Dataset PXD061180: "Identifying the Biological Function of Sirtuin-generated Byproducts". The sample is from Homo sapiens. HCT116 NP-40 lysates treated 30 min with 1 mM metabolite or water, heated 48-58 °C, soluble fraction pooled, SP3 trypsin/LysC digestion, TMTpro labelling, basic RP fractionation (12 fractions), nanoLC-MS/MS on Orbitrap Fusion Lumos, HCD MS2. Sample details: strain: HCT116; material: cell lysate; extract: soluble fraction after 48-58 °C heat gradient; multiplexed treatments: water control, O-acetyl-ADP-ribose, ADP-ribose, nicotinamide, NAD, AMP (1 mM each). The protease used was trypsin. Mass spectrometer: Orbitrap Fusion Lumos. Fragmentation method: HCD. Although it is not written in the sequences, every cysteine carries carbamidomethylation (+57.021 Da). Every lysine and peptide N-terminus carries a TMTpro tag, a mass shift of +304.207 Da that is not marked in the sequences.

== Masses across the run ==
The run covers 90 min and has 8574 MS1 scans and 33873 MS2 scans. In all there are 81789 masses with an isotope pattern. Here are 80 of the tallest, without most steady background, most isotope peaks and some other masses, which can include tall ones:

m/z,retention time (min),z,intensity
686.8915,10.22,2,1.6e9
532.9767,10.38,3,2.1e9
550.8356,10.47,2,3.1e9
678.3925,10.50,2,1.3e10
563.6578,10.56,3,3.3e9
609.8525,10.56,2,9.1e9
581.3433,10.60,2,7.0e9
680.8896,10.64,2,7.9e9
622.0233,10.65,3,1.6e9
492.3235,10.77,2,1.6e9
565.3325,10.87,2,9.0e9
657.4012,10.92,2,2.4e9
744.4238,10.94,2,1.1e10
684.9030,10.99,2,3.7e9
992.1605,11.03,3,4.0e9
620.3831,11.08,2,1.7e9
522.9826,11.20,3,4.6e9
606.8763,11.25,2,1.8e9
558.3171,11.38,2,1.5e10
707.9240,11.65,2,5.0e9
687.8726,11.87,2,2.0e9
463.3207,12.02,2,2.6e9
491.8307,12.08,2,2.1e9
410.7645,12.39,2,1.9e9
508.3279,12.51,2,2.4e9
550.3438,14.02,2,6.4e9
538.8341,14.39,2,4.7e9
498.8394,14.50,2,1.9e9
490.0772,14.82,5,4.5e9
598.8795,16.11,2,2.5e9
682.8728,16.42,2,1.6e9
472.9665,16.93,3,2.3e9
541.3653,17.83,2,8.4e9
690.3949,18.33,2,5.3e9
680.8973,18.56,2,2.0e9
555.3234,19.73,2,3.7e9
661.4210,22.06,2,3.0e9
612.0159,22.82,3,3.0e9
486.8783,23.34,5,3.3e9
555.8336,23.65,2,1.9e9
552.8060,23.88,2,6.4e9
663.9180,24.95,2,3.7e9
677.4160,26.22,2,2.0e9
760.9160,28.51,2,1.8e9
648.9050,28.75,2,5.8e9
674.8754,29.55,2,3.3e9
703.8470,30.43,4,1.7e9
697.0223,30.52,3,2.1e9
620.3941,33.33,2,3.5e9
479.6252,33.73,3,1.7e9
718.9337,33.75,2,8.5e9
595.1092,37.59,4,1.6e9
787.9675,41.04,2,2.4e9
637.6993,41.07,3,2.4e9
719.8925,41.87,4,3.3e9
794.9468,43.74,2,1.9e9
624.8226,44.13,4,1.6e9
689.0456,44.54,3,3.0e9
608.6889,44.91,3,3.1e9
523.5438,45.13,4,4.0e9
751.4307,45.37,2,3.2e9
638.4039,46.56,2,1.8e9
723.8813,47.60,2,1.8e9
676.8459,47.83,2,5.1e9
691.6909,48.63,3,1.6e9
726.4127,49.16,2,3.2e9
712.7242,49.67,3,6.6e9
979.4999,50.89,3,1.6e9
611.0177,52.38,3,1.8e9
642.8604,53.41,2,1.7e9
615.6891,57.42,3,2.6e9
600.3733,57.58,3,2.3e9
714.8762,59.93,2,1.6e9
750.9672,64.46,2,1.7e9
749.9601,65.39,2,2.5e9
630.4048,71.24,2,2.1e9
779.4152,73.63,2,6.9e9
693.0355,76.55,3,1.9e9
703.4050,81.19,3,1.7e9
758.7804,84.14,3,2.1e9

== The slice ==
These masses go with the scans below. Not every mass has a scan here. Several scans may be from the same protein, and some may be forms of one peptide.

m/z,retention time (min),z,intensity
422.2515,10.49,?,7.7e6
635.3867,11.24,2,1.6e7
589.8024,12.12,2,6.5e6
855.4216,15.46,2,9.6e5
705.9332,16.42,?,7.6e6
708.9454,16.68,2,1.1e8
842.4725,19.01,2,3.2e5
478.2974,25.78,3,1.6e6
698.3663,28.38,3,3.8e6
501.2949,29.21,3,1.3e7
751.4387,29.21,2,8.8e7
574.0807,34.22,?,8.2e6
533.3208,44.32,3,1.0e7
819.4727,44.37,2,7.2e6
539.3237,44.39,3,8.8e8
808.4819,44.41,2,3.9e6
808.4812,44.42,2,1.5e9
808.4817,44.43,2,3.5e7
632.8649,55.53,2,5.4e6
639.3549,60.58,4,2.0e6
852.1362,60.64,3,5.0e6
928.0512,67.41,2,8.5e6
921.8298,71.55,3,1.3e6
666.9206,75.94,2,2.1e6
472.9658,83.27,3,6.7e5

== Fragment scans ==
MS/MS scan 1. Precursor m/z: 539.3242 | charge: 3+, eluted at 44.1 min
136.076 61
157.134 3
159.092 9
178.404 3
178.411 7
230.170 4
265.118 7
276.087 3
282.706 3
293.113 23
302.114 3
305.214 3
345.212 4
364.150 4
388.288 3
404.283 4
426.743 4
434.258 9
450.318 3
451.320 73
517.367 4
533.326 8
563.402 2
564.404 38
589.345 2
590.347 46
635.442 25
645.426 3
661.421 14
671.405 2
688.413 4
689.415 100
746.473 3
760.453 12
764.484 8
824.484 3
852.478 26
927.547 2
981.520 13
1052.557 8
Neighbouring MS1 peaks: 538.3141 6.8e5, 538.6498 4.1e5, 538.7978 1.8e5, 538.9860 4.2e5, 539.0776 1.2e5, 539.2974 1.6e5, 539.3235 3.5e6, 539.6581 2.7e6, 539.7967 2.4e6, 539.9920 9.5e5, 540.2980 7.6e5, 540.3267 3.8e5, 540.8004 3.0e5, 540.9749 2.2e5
Possible sequences: {"EVGVYEALK": "99%"}
Fragment assignments: 689.415 is b(4), 451.320 is y(1), 136.076 is imm. Y, 590.347 is b(3), 564.404 is y(2), 852.478 is b(5), 635.442 is y(3), 293.113 is YE internal, 661.421 is a(4), 981.520 is b(6), 434.258 is b(1), 1052.557 is b(7), 764.484 is y(4), 533.326 is b(2), 265.118 is YE-CO internal, 364.150 is YEA internal, 305.214 is intact tag, 282.706 is y(2)++, 746.473 is y(4)-H2O, 824.484 is a(5), 927.547 is y(5), 671.405 is b(4)-H2O

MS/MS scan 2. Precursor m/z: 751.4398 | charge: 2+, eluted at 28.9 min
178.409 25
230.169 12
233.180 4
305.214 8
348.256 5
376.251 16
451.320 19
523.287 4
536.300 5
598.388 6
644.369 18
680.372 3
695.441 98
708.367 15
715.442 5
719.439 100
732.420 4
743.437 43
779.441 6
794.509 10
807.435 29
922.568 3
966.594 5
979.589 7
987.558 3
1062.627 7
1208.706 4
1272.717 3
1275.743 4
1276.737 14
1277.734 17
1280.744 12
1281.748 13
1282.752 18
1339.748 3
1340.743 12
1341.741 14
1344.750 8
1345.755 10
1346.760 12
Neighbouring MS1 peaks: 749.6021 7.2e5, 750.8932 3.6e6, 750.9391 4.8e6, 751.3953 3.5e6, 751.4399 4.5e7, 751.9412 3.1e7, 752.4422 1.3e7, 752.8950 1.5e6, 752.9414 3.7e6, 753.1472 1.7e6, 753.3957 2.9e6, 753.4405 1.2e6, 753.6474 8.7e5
Possible sequences: {"AM(+15.99)GGAVPFK": "99%"}
Fragment assignments: 719.439 is p-CH4SO++, 695.441 is y(3), 743.437 is b(6)-CH4SO, 807.435 is b(6), 451.320 is y(1), 644.369 is b(5)-CH4SO, 376.251 is b(1), 708.367 is b(5), 794.509 is y(4), 305.214 is intact tag, 979.589 is y(7), 1062.627 is y(8)-CH4SO, 598.388 is y(2), 779.441 is a(6), 348.256 is a(1), 523.287 is b(2), 680.372 is a(5), 987.558 is b(8)-CH4SO, 922.568 is y(6)

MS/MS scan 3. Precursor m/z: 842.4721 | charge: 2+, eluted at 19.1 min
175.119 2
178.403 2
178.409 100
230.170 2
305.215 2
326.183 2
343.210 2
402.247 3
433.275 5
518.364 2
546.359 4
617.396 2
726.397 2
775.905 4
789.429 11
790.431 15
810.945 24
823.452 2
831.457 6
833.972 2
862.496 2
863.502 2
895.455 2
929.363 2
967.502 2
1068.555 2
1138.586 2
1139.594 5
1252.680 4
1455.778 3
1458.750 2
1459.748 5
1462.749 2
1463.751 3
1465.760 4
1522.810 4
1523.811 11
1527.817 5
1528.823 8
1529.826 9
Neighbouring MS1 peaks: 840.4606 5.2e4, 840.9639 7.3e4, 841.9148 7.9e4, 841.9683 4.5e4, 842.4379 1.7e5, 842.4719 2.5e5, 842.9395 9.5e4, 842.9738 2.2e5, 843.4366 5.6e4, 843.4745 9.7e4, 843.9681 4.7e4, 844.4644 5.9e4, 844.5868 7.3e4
Possible sequences: {"QIATSGPPPEGGLR": "80%"}
Fragment assignments: 433.275 is b(1), 546.359 is b(2), 402.247 is y(4), 617.396 is b(3), 175.119 is y(1), 1138.586 is y(12), 862.496 is b(6), 305.215 is intact tag, 518.364 is a(2)

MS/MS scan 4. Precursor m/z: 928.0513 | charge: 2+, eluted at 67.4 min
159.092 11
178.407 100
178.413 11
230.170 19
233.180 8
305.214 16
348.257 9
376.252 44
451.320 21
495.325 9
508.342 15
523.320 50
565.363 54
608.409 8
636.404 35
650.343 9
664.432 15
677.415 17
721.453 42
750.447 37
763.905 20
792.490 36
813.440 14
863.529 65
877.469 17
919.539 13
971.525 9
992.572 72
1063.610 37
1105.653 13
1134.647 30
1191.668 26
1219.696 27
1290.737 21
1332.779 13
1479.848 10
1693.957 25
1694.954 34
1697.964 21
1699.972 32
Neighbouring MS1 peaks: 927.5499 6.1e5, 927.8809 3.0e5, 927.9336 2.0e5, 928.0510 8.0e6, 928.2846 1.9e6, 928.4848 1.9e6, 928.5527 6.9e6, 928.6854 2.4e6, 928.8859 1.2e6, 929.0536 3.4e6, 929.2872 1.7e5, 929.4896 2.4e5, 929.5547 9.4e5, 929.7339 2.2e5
Possible sequences: {"AFINLEAAGVGGK": "99%"}
Fragment assignments: 992.572 is b(6), 863.529 is b(5), 565.363 is y(3), 523.320 is b(2), 376.252 is b(1), 721.453 is y(5), 750.447 is b(4), 1063.610 is b(7), 792.490 is y(6), 636.404 is b(3), 1134.647 is b(8), 1219.696 is y(10), 1191.668 is b(9), 451.320 is y(1), 1290.737 is b(10), 305.214 is intact tag, 508.342 is y(2), 664.432 is y(4), 1105.653 is y(9), 919.539 is p-NH3++, 1332.779 is y(11), 1479.848 is y(12), 348.257 is a(1), 495.325 is a(2), 608.409 is a(3)

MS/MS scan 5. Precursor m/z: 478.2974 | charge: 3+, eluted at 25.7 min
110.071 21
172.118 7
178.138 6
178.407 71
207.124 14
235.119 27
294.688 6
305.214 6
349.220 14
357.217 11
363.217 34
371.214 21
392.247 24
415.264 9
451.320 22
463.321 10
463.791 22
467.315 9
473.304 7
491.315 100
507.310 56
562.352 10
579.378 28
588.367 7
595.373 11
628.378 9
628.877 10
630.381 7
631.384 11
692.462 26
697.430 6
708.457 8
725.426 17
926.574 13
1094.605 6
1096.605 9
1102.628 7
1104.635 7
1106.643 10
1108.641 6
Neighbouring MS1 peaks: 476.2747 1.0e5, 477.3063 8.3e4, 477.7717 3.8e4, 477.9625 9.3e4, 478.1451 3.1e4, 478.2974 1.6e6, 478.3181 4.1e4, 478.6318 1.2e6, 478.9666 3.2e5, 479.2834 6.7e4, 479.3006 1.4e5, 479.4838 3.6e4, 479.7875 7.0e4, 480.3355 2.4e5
Possible sequences: none found

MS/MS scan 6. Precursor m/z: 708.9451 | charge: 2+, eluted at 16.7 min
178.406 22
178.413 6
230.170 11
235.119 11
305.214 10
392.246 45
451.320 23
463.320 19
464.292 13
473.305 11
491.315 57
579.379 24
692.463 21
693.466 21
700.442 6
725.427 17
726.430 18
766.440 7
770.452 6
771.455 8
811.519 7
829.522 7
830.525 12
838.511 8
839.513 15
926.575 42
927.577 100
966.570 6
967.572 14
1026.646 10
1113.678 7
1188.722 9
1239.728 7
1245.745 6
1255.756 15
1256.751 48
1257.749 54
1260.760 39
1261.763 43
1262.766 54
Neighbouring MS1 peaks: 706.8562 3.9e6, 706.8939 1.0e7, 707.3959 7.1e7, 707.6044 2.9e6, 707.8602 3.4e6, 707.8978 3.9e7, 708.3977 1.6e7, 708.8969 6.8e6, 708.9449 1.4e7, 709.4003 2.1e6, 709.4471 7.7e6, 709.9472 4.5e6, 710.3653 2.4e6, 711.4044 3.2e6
Possible sequences: {"SVPHLQK": "99%"}
Fragment assignments: 491.315 is b(2), 392.246 is b(1), 926.575 is y(5), 579.379 is y(2), 451.320 is y(1), 692.463 is y(3), 463.320 is a(2), 725.427 is b(4), 473.305 is b(2)-H2O, 305.214 is intact tag, 838.511 is b(5), 829.522 is y(4), 966.570 is b(6)

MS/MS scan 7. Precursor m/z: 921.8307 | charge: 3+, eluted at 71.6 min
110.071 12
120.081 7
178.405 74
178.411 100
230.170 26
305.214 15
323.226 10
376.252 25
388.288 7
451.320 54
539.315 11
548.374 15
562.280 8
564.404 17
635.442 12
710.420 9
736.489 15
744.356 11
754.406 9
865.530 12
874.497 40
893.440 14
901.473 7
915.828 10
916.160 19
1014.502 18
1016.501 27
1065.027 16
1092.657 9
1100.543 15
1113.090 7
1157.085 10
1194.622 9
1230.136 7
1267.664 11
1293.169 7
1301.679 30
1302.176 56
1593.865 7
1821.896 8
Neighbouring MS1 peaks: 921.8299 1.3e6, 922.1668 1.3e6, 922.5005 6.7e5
Possible sequences: {"AYTNFDAERDALNIETAIK": "99%"}
Fragment assignments: 451.320 is y(1), 874.497 is y(13)++, 1016.501 is b(6), 376.252 is b(1), 916.160 is p-NH3+++, 1014.502 is b(15)++, 564.404 is y(2), 1065.027 is b(16)++, 305.214 is intact tag, 736.489 is y(4), 1100.543 is b(17)++, 893.440 is b(13)++, 635.442 is y(3), 865.530 is y(5), 539.315 is b(2), 744.356 is b(10)++, 1157.085 is b(18)++, 915.828 is p-H2O+++, 1194.622 is y(18)++, 754.406 is b(4), 1092.657 is y(7), 901.473 is b(5), 120.081 is imm. F, 1113.090 is y(17)++

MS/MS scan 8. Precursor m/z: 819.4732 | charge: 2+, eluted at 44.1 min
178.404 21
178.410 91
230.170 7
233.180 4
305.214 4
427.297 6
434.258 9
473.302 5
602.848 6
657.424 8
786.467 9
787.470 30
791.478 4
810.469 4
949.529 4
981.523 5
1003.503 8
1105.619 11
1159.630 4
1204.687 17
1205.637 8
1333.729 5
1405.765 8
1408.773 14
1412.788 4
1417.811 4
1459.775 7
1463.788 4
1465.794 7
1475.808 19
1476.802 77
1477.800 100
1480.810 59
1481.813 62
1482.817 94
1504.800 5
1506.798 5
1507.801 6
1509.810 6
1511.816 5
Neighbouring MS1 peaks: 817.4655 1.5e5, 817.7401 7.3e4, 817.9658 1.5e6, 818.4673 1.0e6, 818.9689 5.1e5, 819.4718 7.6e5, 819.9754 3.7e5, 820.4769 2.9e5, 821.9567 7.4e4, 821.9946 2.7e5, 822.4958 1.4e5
Possible sequences: {"EVGVYEALK with a sodium ion in place of a proton (+21.982 Da) (unlocalised)": "40%"}
Fragment assignments: 1204.687 is y(8), 1105.619 is y(7), 786.467 is y(4), 434.258 is b(1), 1003.503 is b(6), 602.848 is y(8)++, 305.214 is intact tag, 810.469 is p-H2O++, 949.529 is y(5)

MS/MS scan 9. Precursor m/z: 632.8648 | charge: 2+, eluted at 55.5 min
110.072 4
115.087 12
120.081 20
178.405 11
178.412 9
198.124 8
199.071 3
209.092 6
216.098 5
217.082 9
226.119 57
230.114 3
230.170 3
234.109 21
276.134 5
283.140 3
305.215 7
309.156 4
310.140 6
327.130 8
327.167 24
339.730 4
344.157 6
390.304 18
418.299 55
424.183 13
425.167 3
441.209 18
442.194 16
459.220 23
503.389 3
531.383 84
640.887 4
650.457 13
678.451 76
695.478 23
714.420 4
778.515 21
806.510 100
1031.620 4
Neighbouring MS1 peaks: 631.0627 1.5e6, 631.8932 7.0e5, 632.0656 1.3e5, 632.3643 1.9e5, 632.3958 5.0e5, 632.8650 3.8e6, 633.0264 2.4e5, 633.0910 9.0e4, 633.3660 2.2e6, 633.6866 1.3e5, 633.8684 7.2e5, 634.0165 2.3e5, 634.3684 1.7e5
Possible sequences: {"ILFQPQTN": "98%"}
Fragment assignments: 806.510 is b(4), 531.383 is b(2), 678.451 is b(3), 226.119 is QP internal, 418.299 is b(1), 327.167 is PQT internal, 459.220 is y(4), 234.109 is y(2), 778.515 is a(4), 120.081 is imm. F, 441.209 is y(4)-H2O, 390.304 is a(1), 442.194 is y(4)-NH3, 650.457 is a(3), 217.082 is y(2)-NH3, 198.124 is QP-CO internal, 305.215 is intact tag, 344.157 is y(3)-H2O, 276.134 is FQ internal, 216.098 is y(2)-H2O, 1031.620 is b(6), 309.156 is PQT-H2O internal, 503.389 is a(2), 230.114 is QT internal

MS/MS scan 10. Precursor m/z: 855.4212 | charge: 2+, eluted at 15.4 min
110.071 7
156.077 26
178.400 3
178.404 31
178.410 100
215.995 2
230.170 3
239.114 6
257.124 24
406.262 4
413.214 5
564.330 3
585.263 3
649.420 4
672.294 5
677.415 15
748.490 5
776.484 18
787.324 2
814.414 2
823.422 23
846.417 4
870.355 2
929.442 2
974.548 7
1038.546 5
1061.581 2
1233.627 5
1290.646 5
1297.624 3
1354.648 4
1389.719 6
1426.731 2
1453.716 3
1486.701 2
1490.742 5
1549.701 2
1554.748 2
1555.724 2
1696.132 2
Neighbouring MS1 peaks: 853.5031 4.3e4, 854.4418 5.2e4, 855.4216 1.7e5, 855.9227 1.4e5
Possible sequences: {"TTGIVM(+15.99)DSGDGVTH": "99%"}
Fragment assignments: 156.077 is y(1), 257.124 is y(2), 823.422 is p-CH4SO++, 776.484 is b(5), 677.415 is b(4), 110.071 is imm. H, 974.548 is b(7)-CH4SO, 239.114 is y(2)-H2O, 1389.719 is b(12)-CH4SO, 1233.627 is b(10)-CH4SO, 413.214 is y(4), 1290.646 is b(11)-CH4SO, 748.490 is a(5), 672.294 is y(7), 1038.546 is b(7), 406.262 is b(1), 649.420 is a(4), 1354.648 is b(11), 846.417 is p-H2O++, 1453.716 is b(12), 1297.624 is b(10), 564.330 is b(3), 585.263 is y(6), 870.355 is y(9)-CH4SO, 1061.581 is b(8)-CH4SO, 787.324 is y(8)

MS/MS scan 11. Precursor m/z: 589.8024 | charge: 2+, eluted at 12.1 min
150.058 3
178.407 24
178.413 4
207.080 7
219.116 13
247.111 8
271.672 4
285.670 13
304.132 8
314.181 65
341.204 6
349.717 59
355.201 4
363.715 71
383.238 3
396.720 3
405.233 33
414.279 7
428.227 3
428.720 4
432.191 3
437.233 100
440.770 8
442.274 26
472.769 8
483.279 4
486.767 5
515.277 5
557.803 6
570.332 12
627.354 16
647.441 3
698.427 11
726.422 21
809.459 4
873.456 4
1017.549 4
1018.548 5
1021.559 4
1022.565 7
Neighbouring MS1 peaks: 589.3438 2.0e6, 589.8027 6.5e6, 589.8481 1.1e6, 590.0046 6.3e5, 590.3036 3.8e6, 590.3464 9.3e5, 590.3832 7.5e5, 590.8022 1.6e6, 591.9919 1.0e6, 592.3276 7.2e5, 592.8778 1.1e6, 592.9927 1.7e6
Possible sequences: {"HQGVM(+15.99)VGM": "99%"}
Fragment assignments: 437.233 is b(5)++, 363.715 is b(4)++, 442.274 is b(1), 726.422 is b(4), 627.354 is b(3), 219.116 is VM(+15.99)-CO internal, 570.332 is b(2), 698.427 is a(4), 304.132 is GVM(+15.99) internal, 247.111 is VM(+15.99) internal, 414.279 is a(1), 207.080 is y(2), 557.803 is p-CH4SO++, 515.277 is b(7)++, 486.767 is b(6)++, 873.456 is b(5), 809.459 is b(5)-CH4SO, 428.720 is b(5)-NH3++, 355.201 is b(4)-NH3++, 428.227 is b(5)-H2O++, 150.058 is y(1), 432.191 is QGVM(+15.99) internal

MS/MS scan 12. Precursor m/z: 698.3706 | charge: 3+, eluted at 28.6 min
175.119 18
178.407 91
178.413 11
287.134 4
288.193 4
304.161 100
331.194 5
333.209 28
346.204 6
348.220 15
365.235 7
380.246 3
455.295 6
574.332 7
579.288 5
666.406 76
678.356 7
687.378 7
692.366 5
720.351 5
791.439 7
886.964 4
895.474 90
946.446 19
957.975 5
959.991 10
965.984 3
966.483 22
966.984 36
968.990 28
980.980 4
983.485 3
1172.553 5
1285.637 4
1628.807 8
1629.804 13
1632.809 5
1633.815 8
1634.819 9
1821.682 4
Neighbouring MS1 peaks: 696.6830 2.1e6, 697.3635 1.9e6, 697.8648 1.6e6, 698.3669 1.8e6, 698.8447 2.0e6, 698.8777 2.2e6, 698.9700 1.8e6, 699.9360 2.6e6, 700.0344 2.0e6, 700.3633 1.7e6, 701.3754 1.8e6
Possible sequences: {"NCVLLSRPEISTDER": "99%"}
Fragment assignments: 304.161 is y(2), 895.474 is b(13)++, 946.446 is y(8), 175.119 is y(1), 959.991 is b(14)++, 791.439 is b(4), 574.332 is b(7)++, 687.378 is b(9)++, 678.356 is b(3), 720.351 is y(6), 1172.553 is y(10)-NH3, 579.288 is b(2), 692.366 is p-H2O+++, 886.964 is b(13)-NH3++, 287.134 is y(2)-NH3, 1285.637 is y(11)-NH3

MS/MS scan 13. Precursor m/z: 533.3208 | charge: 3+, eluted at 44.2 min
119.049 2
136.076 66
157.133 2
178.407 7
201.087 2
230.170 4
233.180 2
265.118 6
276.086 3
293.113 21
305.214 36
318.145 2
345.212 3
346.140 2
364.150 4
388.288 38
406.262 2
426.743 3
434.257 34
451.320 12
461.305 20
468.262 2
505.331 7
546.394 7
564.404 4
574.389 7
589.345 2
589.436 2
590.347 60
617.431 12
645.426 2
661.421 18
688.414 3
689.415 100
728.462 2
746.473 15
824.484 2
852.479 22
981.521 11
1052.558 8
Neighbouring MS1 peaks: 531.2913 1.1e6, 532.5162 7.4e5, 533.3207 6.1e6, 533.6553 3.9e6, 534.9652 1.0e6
Possible sequences: no reliable match

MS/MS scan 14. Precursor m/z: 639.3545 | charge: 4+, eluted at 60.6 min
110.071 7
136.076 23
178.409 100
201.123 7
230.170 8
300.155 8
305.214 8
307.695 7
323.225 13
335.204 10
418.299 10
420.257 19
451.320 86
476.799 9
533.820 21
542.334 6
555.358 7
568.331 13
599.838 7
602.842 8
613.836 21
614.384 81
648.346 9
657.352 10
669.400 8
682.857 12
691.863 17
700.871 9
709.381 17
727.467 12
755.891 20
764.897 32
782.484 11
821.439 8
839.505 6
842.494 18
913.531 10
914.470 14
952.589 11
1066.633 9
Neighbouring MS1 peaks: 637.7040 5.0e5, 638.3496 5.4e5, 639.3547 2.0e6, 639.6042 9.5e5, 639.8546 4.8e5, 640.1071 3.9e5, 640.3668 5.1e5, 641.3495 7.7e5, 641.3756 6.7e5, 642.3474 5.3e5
Possible sequences: {"IHNLGLNCSSQLADLYK": "99%"}
Fragment assignments: 451.320 is y(1), 614.384 is y(2), 764.897 is b(11)++, 136.076 is imm. Y, 613.836 is b(8)++, 533.820 is b(7)++, 755.891 is b(11)-H2O++, 420.257 is b(5)++, 842.494 is y(4), 691.863 is b(10)-H2O++, 914.470 is b(14)++, 727.467 is y(3), 952.589 is b(6), 782.484 is b(4), 418.299 is b(1), 335.204 is b(3)++, 913.531 is y(5), 657.352 is b(9)++, 476.799 is b(6)++, 700.871 is b(10)++, 648.346 is b(9)-H2O++, 1066.633 is b(7), 305.214 is intact tag, 669.400 is b(3), 821.439 is b(12)++, 300.155 is LAD internal, 110.071 is imm. H, 307.695 is y(2)++, 555.358 is b(2), 839.505 is b(5)

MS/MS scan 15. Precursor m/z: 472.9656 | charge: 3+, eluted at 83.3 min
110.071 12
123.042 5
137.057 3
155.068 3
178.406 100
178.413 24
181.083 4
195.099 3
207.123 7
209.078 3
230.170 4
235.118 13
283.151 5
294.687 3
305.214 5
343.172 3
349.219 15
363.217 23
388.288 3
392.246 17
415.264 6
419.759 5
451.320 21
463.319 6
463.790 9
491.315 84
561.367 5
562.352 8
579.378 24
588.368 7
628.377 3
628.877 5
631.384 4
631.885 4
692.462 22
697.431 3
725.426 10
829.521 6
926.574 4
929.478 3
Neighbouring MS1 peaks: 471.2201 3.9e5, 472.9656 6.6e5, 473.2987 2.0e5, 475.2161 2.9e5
Same neutral mass as scan 6, in a different charge state, but 67 min later. Shared peaks include scan 6's b(1), b(2), b(4), y(1), y(2), y(3), y(4) and y(5).
Possible sequences: {"SVPHLQK": "99%"}
Fragment assignments: 491.315 is b(2), 579.378 is y(2), 363.217 is b(4)++, 692.462 is y(3), 451.320 is y(1), 392.246 is b(1), 235.118 is PH internal, 110.071 is imm. H, 725.426 is b(4), 463.790 is y(5)++, 562.352 is y(2)-NH3, 207.123 is PH-CO internal, 588.368 is b(3), 415.264 is y(4)++, 829.521 is y(4), 463.319 is a(2), 419.759 is b(5)++, 305.214 is intact tag, 561.367 is y(2)-H2O, 926.574 is y(5), 697.431 is a(4)

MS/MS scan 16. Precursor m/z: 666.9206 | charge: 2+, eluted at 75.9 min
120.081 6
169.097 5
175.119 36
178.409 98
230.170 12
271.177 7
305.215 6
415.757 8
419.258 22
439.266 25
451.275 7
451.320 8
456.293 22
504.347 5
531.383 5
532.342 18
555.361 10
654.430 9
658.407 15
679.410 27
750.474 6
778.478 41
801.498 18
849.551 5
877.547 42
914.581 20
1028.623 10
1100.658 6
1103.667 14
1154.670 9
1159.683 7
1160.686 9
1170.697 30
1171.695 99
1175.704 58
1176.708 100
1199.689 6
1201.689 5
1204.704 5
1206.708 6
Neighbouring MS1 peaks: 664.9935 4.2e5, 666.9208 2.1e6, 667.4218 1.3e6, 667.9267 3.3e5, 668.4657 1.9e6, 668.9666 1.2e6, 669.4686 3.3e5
Possible sequences: {"NLFVVPALR": "99%"}
Fragment assignments: 877.547 is b(5), 778.478 is b(4), 175.119 is y(1), 679.410 is b(3), 439.266 is y(4)-NH3, 419.258 is b(1), 456.293 is y(4), 914.581 is y(8), 801.498 is y(7), 532.342 is b(2), 658.407 is p-NH3++, 555.361 is y(5), 654.430 is y(6), 271.177 is y(2)-NH3, 305.215 is intact tag, 120.081 is imm. F, 849.551 is a(5), 504.347 is a(2)

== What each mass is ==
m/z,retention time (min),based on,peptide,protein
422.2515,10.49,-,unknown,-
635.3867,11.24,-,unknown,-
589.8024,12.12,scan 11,HQGVM(+15.99)VGM,ACTG1 (or a close relative)
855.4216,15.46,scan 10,TTGIVM(+15.99)DSGDGVTH,ACTG1 (or a close relative)
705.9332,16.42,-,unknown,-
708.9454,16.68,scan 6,SVPHLQK,ANXA2 (or a close relative)
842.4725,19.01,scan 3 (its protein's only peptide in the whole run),QIATSGPPPEGGLR (uncertain),"SVIP, if the peptide is right (rests on one peptide)"
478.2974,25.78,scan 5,unknown,-
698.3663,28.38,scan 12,NCVLLSRPEISTDER,SEC24D
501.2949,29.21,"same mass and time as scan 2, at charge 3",AM(+15.99)GGAVPFK,PSPH
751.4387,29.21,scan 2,AM(+15.99)GGAVPFK,PSPH
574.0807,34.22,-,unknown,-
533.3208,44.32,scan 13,unknown,-
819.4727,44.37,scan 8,"EVGVYEALK and a sodium ion in place of a proton (+21.982 Da), position not fixed by the fragments (only a guess)","MDH1, if the peptide is right"
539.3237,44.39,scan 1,EVGVYEALK,MDH1
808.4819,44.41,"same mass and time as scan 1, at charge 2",EVGVYEALK,MDH1
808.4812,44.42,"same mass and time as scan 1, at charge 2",EVGVYEALK,MDH1
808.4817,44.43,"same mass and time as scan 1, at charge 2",EVGVYEALK,MDH1
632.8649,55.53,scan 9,ILFQPQTN,SEC24D
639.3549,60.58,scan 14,IHNLGLNCSSQLADLYK,SEC24D
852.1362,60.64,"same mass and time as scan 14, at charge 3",IHNLGLNCSSQLADLYK,SEC24D
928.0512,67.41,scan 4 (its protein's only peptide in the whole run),AFINLEAAGVGGK,ERMP1 (rests on one peptide)
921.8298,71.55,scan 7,AYTNFDAERDALNIETAIK,ANXA2 (or a close relative)
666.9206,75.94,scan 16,NLFVVPALR,GPHN
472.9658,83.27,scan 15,SVPHLQK,ANXA2 (or a close relative)

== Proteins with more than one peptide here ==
- Scans 6, 7 and 15: 2 peptides of Annexin A2 (ANXA2, P07355). These scans cover residues 29-47 and 221-227 of its 339 residues. Each could also come from a close relative.
- Scans 9, 12 and 14: 3 peptides of Protein transport protein Sec24D (SEC24D, O94855). These scans cover residues 609-616, 762-778 and 852-866 of its 1032 residues.
- Scans 10 and 11: 2 peptides of Actin, cytoplasmic 2 (ACTG1, P63261). These scans cover residues 40-47 and 148-161 of its 375 residues. Each could also come from a close relative.